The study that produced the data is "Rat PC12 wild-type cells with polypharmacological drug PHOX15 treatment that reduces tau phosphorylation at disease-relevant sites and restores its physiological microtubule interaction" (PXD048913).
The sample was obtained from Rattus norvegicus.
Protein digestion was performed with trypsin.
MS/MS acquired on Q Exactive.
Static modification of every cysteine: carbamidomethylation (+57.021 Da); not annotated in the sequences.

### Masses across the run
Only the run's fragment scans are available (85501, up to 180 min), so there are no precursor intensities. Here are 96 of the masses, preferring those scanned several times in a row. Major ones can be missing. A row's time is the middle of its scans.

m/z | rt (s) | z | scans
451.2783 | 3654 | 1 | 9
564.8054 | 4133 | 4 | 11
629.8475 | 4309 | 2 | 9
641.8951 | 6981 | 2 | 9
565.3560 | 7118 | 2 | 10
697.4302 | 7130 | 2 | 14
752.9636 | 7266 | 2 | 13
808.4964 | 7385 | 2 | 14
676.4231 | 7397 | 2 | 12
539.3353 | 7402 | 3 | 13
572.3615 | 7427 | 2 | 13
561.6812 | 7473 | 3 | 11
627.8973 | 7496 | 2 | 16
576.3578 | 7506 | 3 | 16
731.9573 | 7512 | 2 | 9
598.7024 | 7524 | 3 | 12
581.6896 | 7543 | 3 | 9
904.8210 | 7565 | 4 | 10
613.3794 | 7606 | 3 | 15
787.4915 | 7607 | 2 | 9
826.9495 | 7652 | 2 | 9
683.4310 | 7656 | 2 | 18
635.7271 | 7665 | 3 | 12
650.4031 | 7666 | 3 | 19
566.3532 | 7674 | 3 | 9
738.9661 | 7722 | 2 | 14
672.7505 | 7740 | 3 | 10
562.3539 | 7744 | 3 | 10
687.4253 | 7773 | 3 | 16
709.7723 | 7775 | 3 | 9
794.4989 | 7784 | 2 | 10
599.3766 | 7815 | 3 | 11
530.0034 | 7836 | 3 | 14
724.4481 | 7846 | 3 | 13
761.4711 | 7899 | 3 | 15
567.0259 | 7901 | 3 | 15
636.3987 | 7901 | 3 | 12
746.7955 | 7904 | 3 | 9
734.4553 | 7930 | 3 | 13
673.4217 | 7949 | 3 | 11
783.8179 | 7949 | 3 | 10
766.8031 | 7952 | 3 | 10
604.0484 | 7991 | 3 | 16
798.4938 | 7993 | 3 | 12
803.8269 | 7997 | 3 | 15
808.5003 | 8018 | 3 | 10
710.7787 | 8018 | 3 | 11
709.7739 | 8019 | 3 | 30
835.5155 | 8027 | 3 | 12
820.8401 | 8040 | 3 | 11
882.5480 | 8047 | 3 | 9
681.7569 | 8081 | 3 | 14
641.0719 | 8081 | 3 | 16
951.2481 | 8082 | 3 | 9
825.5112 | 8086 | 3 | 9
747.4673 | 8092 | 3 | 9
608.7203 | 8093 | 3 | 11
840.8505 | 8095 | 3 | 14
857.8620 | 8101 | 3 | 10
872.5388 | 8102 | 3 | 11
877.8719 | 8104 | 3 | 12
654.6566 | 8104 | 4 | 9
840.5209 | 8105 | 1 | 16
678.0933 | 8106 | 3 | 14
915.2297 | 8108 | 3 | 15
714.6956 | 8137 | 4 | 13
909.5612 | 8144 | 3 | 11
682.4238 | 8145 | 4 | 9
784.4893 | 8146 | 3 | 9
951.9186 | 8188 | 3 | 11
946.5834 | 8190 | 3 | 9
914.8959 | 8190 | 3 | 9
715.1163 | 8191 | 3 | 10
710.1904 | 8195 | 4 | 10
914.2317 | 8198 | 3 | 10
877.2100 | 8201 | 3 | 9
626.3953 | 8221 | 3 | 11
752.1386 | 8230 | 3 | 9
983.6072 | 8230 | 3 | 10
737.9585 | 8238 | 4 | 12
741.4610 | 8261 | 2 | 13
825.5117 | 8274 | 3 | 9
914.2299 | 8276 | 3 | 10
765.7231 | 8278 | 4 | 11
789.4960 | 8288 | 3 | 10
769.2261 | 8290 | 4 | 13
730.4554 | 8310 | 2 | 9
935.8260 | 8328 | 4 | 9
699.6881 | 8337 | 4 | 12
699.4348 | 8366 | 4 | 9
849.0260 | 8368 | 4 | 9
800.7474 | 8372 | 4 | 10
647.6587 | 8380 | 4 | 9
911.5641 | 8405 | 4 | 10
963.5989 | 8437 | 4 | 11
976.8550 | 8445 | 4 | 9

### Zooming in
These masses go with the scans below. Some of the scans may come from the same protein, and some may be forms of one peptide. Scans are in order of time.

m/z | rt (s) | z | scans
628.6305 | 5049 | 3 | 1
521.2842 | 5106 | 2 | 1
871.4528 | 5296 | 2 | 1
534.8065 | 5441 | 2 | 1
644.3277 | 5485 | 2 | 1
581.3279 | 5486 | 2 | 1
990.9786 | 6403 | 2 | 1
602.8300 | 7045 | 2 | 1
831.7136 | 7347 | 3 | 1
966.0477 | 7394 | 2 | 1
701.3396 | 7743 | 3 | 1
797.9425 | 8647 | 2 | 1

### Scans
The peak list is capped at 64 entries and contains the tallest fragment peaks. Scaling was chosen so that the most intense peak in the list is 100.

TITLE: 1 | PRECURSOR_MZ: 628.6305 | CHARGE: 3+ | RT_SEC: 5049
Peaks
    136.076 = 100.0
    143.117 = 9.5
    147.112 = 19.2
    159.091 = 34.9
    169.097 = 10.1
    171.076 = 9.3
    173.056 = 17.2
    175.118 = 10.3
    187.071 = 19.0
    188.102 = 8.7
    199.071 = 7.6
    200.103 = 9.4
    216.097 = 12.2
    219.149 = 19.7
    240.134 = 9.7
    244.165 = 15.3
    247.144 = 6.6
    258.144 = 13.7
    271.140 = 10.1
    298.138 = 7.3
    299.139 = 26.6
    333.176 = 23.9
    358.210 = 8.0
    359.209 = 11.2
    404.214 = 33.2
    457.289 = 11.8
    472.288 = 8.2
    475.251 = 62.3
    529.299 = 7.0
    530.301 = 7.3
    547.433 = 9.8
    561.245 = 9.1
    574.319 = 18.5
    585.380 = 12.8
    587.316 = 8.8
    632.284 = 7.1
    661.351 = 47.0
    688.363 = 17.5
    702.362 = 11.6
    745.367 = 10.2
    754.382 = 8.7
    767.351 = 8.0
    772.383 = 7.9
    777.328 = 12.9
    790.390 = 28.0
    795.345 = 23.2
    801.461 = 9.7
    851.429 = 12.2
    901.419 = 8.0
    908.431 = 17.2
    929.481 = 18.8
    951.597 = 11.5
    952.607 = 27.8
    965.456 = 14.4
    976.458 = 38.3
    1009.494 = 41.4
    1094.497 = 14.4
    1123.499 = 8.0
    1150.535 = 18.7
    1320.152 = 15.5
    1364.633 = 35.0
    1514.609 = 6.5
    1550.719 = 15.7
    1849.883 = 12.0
Rank 1: YPYHSFIGEESVAAGEK (confidence 99%)
Source protein: a variant or close relative of Inositol monophosphatase 1 (Impa1, P97697)
Peak identities: {"imm. Y": 136.076, "y1": 147.112, "internal-GE": 187.071, "internal-AAG": 200.103, "y2-H2O": 258.144, "y3": 333.176, "y4": 404.214, "y5": 475.251, "b4": 561.245, "y6": 574.319, "internal-PYHSF": 632.284, "y7": 661.351, "internal-PYHSFI": 745.367, "b14-H2O++": 767.351, "y8-H2O": 772.383, "b6-H2O": 777.328, "y8": 790.390, "b6": 795.345, "y9-H2O": 901.419, "b7": 908.431, "b8": 965.456, "y10": 976.458, "b9": 1094.497}

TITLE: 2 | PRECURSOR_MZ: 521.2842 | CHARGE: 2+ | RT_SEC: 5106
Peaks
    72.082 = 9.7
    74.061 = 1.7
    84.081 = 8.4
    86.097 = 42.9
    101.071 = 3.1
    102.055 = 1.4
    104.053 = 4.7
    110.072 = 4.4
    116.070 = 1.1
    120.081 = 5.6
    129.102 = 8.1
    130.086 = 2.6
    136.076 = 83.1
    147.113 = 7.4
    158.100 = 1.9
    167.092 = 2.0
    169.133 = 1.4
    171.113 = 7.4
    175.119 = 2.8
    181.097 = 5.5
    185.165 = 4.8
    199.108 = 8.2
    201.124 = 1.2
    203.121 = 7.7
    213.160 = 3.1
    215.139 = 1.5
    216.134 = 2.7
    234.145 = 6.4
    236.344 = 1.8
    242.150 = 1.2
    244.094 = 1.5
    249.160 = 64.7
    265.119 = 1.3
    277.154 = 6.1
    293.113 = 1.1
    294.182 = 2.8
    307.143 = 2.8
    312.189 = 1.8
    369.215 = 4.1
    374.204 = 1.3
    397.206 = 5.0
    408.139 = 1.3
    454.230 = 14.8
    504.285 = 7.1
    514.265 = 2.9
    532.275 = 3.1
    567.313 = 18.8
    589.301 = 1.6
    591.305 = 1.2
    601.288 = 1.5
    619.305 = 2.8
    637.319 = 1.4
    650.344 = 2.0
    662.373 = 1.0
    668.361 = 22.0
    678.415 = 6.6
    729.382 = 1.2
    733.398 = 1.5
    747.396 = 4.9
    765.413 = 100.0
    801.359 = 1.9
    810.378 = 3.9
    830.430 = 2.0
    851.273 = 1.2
Rank 1: YLPTLGYSK (confidence 99%)
Source protein: Tyrosine--tRNA ligase, cytoplasmic (Yars1, Q4KM49)
Peak identities: {"imm. T": 74.061, "imm. K-NH3": 84.081, "imm. L/I": 86.097, "y1-H2O": 129.102, "y1-NH3": 130.086, "imm. Y": 136.076, "y1": 147.113, "internal-LG": 171.113, "internal-PT-H2O": 181.097, "internal-PT": 199.108, "internal-TL": 215.139, "y2-H2O": 216.134, "y2": 234.145, "a2": 249.160, "b2": 277.154, "internal-LPT-H2O": 294.182, "internal-LPT": 312.189, "internal-PTLG": 369.215, "b3": 374.204, "y3": 397.206, "y4": 454.230, "internal-PTLGY": 532.275, "y5": 567.313, "internal-PTLGYS": 619.305, "y6-H2O": 650.344, "y6": 668.361, "y7-H2O": 747.396, "y7": 765.413}

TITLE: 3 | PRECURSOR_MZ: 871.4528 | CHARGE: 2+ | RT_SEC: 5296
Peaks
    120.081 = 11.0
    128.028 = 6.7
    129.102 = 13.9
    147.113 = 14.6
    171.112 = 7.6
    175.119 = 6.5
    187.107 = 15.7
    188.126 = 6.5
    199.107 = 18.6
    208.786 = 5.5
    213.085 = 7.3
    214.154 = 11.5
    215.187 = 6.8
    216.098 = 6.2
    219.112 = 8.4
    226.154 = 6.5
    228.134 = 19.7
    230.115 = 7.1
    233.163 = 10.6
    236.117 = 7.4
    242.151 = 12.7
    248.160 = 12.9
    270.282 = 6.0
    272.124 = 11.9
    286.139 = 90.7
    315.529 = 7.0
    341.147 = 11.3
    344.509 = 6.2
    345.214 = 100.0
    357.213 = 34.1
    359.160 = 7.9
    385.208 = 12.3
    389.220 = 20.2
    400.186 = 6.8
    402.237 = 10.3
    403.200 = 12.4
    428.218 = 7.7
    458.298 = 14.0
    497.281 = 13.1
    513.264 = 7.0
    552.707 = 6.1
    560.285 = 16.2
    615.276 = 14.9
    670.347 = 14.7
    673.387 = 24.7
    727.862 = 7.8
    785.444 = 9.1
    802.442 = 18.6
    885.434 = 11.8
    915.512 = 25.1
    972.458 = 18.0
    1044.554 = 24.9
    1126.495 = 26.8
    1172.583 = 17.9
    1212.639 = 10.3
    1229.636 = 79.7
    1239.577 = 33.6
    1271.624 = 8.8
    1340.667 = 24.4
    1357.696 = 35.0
Rank 1: IGDVQGQELESQLPTK (confidence 99%)
Source protein: Deubiquitinating protein VCPIP1 (Vcpip1, Q8CF97)
Peak identities: {"y1-H2O": 129.102, "y1": 147.113, "b2": 171.112, "internal-PT": 199.107, "internal-QL-CO": 214.154, "internal-SQ": 216.098, "internal-VQ": 228.134, "internal-QL": 242.151, "y2": 248.160, "internal-GDV": 272.124, "b3": 286.139, "y3": 345.214, "a4": 357.213, "b4": 385.208, "y4": 458.298, "b5": 513.264, "y12-H2O++": 670.347, "y6": 673.387, "y8": 915.512, "y9": 1044.554, "y11": 1229.636, "y12-NH3": 1340.667, "y12": 1357.696}

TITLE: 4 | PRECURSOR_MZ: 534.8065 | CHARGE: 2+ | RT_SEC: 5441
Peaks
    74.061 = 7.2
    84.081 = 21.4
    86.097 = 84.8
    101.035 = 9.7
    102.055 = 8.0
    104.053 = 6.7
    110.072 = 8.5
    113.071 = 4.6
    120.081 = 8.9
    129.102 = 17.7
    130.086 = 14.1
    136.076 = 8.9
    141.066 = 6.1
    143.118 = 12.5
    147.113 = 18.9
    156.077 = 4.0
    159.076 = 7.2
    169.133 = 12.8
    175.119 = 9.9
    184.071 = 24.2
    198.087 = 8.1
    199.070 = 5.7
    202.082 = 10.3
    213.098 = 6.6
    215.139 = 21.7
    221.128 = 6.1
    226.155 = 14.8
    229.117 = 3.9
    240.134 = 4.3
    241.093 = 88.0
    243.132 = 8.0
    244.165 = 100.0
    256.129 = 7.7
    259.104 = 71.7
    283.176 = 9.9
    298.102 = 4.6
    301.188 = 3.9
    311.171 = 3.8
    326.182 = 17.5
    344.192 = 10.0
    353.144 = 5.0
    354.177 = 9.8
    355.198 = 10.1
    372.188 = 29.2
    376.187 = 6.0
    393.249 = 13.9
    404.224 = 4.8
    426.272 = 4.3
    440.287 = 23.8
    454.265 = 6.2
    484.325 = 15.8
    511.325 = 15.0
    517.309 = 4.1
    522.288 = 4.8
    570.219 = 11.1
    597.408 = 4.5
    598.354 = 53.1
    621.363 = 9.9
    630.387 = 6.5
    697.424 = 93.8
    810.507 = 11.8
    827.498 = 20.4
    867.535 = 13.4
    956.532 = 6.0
Rank 1: [Carbamyl]-GTGIVSAPVPK (confidence 85%)
Source protein: Small ribosomal subunit protein uS5 (Rps2, P27952)
Peak identities: {"imm. T": 74.061, "imm. K-NH3": 84.081, "imm. L/I": 86.097, "b1": 101.035, "y1-H2O": 129.102, "y1-NH3": 130.086, "internal-TG-H2O": 141.066, "y1": 147.113, "internal-TG": 159.076, "b2-H2O": 184.071, "b2": 202.082, "y2-H2O": 226.155, "b3-H2O": 241.093, "y2": 244.165, "internal-SAP": 256.129, "b3": 259.104, "a4": 344.192, "b4-H2O": 354.177, "internal-VSAP": 355.198, "b4": 372.188, "y4": 440.287, "y5": 511.325, "y6": 598.354, "y7": 697.424, "y8": 810.507, "y9": 867.535}

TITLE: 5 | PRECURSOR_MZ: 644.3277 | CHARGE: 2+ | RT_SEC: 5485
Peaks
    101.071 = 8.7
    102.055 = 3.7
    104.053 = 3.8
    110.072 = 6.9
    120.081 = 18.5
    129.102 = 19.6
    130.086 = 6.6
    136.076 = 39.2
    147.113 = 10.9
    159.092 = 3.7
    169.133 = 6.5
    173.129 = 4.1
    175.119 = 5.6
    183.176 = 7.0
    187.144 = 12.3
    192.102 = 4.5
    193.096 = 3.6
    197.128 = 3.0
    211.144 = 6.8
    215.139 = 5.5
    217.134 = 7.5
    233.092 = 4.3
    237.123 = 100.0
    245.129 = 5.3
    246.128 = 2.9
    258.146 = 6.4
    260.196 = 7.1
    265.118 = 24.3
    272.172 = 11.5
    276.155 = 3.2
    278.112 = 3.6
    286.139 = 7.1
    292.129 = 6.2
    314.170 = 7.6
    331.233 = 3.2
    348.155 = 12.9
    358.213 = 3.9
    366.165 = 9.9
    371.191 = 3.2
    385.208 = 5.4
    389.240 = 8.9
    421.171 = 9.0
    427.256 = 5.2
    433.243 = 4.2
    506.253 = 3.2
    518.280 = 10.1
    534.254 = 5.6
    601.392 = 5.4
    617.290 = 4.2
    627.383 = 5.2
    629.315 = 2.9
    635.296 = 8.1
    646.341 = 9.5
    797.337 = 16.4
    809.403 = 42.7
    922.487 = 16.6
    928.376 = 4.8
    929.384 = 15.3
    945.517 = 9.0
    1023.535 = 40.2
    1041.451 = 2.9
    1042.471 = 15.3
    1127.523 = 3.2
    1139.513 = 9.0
Rank 1: TYTIYQELEK (confidence 99%)
Source protein: Tyrosine--tRNA ligase, cytoplasmic (Yars1, Q4KM49)
Peak identities: {"imm. Q": 101.071, "imm. E": 102.055, "y1-H2O": 129.102, "y1-NH3": 130.086, "imm. Y": 136.076, "y1": 147.113, "internal-TI-CO": 187.144, "internal-TI-H2O": 197.128, "internal-TI": 215.139, "a2": 237.123, "y2-H2O": 258.146, "b2": 265.118, "y2": 276.155, "internal-YQ": 292.129, "b3-H2O": 348.155, "b3": 366.165, "internal-QEL": 371.191, "y3": 389.240, "internal-YQE": 421.171, "y4": 518.280, "internal-IYQE": 534.254, "y5-NH3": 629.315, "y5": 646.341, "y6": 809.403, "y7": 922.487, "y8": 1023.535}

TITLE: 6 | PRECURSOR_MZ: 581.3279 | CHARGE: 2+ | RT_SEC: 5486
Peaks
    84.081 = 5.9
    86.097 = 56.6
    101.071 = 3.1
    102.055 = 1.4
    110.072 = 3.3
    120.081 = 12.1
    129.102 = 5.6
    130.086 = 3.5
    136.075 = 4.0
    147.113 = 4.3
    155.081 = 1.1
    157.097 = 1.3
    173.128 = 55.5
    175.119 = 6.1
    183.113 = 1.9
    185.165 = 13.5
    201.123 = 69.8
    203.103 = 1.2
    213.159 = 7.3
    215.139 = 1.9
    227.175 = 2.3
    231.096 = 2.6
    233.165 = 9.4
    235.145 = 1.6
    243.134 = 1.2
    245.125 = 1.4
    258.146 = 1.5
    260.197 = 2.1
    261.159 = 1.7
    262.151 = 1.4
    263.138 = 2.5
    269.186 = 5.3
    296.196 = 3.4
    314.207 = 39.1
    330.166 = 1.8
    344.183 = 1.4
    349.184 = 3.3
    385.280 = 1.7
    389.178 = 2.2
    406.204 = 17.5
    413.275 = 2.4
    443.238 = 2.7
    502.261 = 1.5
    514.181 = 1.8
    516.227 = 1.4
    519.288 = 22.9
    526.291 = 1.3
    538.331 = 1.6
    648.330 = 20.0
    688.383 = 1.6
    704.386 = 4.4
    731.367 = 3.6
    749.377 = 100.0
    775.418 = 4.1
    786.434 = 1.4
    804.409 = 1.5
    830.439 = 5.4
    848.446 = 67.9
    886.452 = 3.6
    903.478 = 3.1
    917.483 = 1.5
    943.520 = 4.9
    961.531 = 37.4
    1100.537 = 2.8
Rank 1: SLLVTELGSSR (confidence 99%)
Source protein: Inositol monophosphatase 1 (Impa1, P97697)
Peak identities: {"imm. L/I": 86.097, "imm. E": 102.055, "a2": 173.128, "y1": 175.119, "b2-H2O": 183.113, "internal-LV-CO": 185.165, "b2": 201.123, "internal-TE-CO": 203.103, "internal-LV": 213.159, "internal-EL-CO": 215.139, "internal-LL": 227.175, "internal-TE": 231.096, "internal-EL": 243.134, "y2-NH3": 245.125, "internal-LGS": 258.146, "y2": 262.151, "b3-H2O": 296.196, "b3": 314.207, "internal-VTE": 330.166, "internal-TEL": 344.183, "y3": 349.184, "a4": 385.280, "y4-NH3": 389.178, "y4": 406.204, "b4": 413.275, "y5-NH3": 502.261, "y5": 519.288, "y6": 648.330, "y7-H2O": 731.367, "y7": 749.377, "y8-H2O": 830.439, "y8": 848.446, "y9-H2O": 943.520, "y9": 961.531}

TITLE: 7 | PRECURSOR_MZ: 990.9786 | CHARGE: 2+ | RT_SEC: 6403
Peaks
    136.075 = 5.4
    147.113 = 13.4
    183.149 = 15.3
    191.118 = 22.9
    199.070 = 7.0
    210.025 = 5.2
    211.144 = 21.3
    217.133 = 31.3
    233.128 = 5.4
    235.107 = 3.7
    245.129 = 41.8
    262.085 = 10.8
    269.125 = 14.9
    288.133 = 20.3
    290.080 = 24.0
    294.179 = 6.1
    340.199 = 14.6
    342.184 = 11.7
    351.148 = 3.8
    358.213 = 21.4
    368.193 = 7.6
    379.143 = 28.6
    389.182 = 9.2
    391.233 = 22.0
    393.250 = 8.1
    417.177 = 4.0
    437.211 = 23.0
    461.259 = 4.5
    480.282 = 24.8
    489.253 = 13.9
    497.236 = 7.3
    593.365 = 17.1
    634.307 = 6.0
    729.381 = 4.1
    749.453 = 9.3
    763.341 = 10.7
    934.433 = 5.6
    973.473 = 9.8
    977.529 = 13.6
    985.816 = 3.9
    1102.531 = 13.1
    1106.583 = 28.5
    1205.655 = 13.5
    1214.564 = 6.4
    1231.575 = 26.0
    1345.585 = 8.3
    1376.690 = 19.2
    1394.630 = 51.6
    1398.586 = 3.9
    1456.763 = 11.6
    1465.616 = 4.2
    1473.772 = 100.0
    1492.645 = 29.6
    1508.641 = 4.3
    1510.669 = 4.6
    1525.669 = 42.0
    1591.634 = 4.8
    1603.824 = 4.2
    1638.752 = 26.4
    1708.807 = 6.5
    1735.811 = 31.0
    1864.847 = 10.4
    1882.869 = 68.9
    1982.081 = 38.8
Rank 1: AFCEPGNVENNGVLSFVK (confidence 99%)
Source protein: Tyrosine--tRNA ligase, cytoplasmic (Yars1, Q4KM49)
Peak identities: {"y1": 147.113, "a2": 191.118, "internal-PGN": 269.125, "a3": 351.148, "internal-PGNV": 368.193, "b3": 379.143, "y3": 393.250, "y4": 480.282, "internal-PGNVE": 497.236, "y5": 593.365, "y7": 749.453, "y9": 977.529, "y10": 1106.583, "y11": 1205.655, "y14-NH3": 1456.763, "y14": 1473.772}

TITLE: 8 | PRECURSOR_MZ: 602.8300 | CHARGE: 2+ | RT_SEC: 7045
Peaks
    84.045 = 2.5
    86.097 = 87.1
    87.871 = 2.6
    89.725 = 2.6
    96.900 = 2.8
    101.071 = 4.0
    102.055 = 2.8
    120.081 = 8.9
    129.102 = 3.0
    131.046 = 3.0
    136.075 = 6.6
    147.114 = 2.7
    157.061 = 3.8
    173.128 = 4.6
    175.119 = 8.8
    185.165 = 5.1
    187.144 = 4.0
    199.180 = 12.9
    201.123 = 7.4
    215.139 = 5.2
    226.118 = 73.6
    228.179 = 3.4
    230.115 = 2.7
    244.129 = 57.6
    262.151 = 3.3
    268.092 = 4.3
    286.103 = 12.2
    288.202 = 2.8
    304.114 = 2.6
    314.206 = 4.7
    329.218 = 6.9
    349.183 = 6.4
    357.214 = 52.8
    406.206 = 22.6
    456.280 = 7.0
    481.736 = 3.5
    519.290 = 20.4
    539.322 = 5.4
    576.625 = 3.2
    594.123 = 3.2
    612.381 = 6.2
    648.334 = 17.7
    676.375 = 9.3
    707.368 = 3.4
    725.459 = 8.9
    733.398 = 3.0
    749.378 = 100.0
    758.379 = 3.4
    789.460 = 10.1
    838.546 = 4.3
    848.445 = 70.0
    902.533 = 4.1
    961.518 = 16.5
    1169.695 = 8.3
Compared with scan 6, the neutral mass is about 43.00 Da heavier. Shared peaks include that scan's y2, y3, y4, y5, y6, y7, y8 and y9. Shifted by that mass: scan 6's b2 to 244.129, b3 to 357.214, b4 to 456.280.
Rank 1: [Carbamyl]-SLLVTELGSSR (confidence 90%)
Source protein: Inositol monophosphatase 1 (Impa1, P97697)
Peak identities: {"imm. E-H2O": 84.045, "imm. L/I": 86.097, "imm. E": 102.055, "b1": 131.046, "internal-VT-CO": 173.128, "y1": 175.119, "internal-VT": 201.123, "b2-H2O": 226.118, "b2": 244.129, "y2": 262.151, "internal-LVT": 314.206, "a3": 329.218, "y3": 349.183, "b3": 357.214, "y4": 406.206, "b4": 456.280, "y5": 519.290, "b5-H2O": 539.322, "y6": 648.334, "y7": 749.378, "y8": 848.445, "y9": 961.518}

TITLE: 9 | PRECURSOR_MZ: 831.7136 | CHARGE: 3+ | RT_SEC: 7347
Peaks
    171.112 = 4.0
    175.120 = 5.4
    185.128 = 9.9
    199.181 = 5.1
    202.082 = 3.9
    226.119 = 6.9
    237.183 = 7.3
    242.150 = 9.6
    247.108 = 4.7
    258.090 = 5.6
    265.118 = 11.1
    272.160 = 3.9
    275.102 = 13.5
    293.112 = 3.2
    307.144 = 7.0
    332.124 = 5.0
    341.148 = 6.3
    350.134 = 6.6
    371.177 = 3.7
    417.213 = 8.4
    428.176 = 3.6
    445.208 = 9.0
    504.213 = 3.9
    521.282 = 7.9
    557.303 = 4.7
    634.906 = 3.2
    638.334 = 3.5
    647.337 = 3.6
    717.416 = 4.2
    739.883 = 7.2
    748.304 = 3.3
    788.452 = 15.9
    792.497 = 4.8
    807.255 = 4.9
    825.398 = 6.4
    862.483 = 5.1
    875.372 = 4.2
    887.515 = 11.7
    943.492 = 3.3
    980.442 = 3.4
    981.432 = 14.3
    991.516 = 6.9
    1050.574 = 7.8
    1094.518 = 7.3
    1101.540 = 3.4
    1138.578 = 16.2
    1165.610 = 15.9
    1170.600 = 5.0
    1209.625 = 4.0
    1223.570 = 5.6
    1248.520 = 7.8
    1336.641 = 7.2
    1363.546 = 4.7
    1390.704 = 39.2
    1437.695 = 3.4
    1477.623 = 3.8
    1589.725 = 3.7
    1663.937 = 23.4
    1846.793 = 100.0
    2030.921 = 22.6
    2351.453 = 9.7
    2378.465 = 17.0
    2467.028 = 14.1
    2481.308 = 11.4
Rank 1: EYGIALPCLLDADRYFCECK (confidence 99%)
Source protein: Negative regulator of ubiquitin-like proteins 1 (Nub1, A0ABK0LZ87)
Peak identities: {"internal-GIA": 242.150, "a2": 265.118, "b2-H2O": 275.102, "b2": 293.112, "y2": 307.144, "b3-H2O": 332.124, "b3": 350.134, "internal-LPC": 371.177, "b4-H2O": 445.208, "b6": 647.337, "y13++": 875.372, "y15++": 980.442, "y9": 1248.520, "y10": 1363.546, "y12": 1589.725, "y14": 1846.793, "y16": 2030.921}
Probably co-isolated: LLNNAFEELVAFQR (2+, m/z 832.45): y1 175.120, y4 521.282, y7 862.483, y8 991.516, y10 1209.625

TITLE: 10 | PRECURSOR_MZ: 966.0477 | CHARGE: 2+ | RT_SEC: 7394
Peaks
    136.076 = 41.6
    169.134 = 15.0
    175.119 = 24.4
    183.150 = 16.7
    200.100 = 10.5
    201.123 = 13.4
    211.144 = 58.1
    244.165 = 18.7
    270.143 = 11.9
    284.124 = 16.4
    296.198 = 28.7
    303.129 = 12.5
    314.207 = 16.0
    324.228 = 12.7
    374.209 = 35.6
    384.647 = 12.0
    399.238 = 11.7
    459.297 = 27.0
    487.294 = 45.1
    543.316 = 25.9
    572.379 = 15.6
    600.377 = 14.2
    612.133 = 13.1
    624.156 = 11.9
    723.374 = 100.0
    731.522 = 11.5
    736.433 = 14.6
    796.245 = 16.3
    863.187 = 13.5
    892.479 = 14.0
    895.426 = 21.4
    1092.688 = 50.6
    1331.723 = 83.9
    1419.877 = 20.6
Rank 1: LPLYLPQTLVSYPDAIK (confidence 90%)
Source protein: Germinal-center associated nuclear protein (Mcm3ap, A6JKD0)
Peak identities: {"imm. Y": 136.076, "a2": 183.150, "b2": 211.144, "internal-PDA": 284.124, "y3-NH3": 314.207, "b3": 324.228, "internal-PLY": 374.209, "a4": 459.297, "b4": 487.294, "y5": 543.316, "a5": 572.379, "b5": 600.377, "y8": 892.479, "y12": 1331.723}

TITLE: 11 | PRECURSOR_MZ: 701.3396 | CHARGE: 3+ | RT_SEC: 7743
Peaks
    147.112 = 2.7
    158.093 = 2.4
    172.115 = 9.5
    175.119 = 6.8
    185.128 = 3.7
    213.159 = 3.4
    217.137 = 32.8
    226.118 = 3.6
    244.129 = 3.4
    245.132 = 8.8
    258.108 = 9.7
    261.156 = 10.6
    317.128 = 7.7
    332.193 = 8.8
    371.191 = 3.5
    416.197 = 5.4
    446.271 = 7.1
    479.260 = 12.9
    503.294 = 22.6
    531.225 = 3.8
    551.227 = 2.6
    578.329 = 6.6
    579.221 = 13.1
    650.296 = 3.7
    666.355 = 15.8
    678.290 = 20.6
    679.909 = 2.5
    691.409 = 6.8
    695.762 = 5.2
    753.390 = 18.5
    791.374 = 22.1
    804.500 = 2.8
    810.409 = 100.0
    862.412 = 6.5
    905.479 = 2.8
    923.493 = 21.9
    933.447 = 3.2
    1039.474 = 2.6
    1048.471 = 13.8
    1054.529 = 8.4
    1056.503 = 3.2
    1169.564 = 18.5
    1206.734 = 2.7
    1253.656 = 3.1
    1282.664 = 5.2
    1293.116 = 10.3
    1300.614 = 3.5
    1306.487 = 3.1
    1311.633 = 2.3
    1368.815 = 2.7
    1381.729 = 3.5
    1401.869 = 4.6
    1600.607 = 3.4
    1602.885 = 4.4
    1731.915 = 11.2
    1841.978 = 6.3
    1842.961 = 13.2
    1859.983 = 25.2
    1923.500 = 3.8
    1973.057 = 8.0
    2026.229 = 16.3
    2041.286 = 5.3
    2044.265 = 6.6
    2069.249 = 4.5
Rank 1: FDCGVVIAADMLGSYGSLAR (confidence 99%)
Source protein: Proteasome subunit beta type-4 (Psmb4, G3V8U9)
Peak identities: {"y1-NH3": 158.093, "y1": 175.119, "internal-IA": 185.128, "internal-VI": 213.159, "internal-AAD": 258.108, "internal-CGV": 317.128, "internal-IAAD": 371.191, "internal-CGVV": 416.197, "y4": 446.271, "y5": 503.294, "a5": 551.227, "b5": 579.221, "a6": 650.296, "y6": 666.355, "b6": 678.290, "y7": 753.390, "b7": 791.374, "y8": 810.409, "b8": 862.412, "y9-H2O": 905.479, "y9": 923.493, "b9": 933.447, "b10": 1048.471, "y10": 1054.529, "y11": 1169.564, "y13": 1311.633}
Probably co-isolated: MLQEDELRDAVLLVFANK (3+, m/z 702.04): y1 147.112, b2 245.132, y2 261.156, y3 332.193, y4 479.260, y5 578.329, y6 691.409, y7 804.500, b11 1300.614, y14 1602.885, y15 1731.915, y16 1859.983, y17 1973.057

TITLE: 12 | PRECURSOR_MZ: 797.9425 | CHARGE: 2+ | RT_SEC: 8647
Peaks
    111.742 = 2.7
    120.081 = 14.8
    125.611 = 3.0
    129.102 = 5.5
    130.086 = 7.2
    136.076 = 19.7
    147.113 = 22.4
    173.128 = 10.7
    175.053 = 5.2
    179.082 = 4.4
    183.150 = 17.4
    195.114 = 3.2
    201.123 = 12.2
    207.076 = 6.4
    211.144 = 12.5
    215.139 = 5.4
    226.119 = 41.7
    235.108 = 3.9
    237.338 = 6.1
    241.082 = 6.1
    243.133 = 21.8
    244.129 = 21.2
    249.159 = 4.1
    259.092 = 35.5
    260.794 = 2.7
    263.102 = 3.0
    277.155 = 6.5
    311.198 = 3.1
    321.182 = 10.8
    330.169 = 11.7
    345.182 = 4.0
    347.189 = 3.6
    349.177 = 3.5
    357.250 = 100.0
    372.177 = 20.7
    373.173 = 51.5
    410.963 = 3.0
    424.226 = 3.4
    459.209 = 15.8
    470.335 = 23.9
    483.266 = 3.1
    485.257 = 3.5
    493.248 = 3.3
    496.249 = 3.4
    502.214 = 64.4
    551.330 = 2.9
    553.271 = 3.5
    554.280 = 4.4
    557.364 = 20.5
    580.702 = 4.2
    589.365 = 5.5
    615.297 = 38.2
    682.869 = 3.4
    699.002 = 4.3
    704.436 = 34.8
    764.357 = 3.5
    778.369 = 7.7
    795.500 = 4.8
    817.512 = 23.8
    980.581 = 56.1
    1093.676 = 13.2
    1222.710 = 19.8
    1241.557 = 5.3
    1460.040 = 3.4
Rank 1: [Carbamyl]-SLEEIYLFSLPIK (confidence 90%)
Source protein: Small ribosomal subunit protein uS5 (Rps2, P27952)
Peak identities: {"imm. F": 120.081, "y1-H2O": 129.102, "y1-NH3": 130.086, "imm. Y": 136.076, "y1": 147.113, "internal-SL-CO": 173.128, "internal-LP-CO": 183.150, "internal-SL": 201.123, "internal-LP": 211.144, "internal-LE-CO": 215.139, "b2-H2O": 226.119, "internal-FS": 235.108, "internal-EE-H2O": 241.082, "internal-LE": 243.133, "b2": 244.129, "internal-IY-CO": 249.159, "internal-EE": 259.092, "internal-IY": 277.155, "a3": 345.182, "y3": 357.250, "internal-LEE": 372.177, "b3": 373.173, "internal-YLF": 424.226, "y4": 470.335, "b4": 502.214, "y5": 557.364, "b5": 615.297, "y6": 704.436, "b6": 778.369, "y7": 817.512, "y8": 980.581, "y9": 1093.676, "y10": 1222.710}

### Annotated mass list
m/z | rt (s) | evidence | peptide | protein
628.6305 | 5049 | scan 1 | YPYHSFIGEESVAAGEK | a variant or close relative of Impa1
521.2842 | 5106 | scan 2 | YLPTLGYSK | Yars1
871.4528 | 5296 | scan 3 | IGDVQGQELESQLPTK | Vcpip1
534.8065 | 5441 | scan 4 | [Carbamyl]-GTGIVSAPVPK | Rps2
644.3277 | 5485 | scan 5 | TYTIYQELEK | Yars1
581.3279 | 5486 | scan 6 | SLLVTELGSSR | Impa1
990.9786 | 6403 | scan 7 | AFCEPGNVENNGVLSFVK | Yars1
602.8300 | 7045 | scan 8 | [Carbamyl]-SLLVTELGSSR | Impa1
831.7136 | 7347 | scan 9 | EYGIALPCLLDADRYFCECK | Nub1
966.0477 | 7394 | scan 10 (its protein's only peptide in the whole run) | LPLYLPQTLVSYPDAIK | Mcm3ap (rests on one peptide)
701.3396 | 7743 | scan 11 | FDCGVVIAADMLGSYGSLAR | Psmb4
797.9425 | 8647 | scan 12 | [Carbamyl]-SLEEIYLFSLPIK | Rps2

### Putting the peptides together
- Scans 1, 6 and 8: 2 peptides of Inositol monophosphatase 1 (Impa1, P97697) or of its close relatives.
- Scans 2, 5 and 7: 3 peptides of Tyrosine--tRNA ligase, cytoplasmic (Yars1, Q4KM49). These scans cover residues 198-206, 248-265 and 288-297 of its 528 residues.
- Scans 4 and 12: 2 peptides of Small ribosomal subunit protein uS5 (Rps2, P27952). These scans cover residues 77-89 and 201-211 of its 293 residues.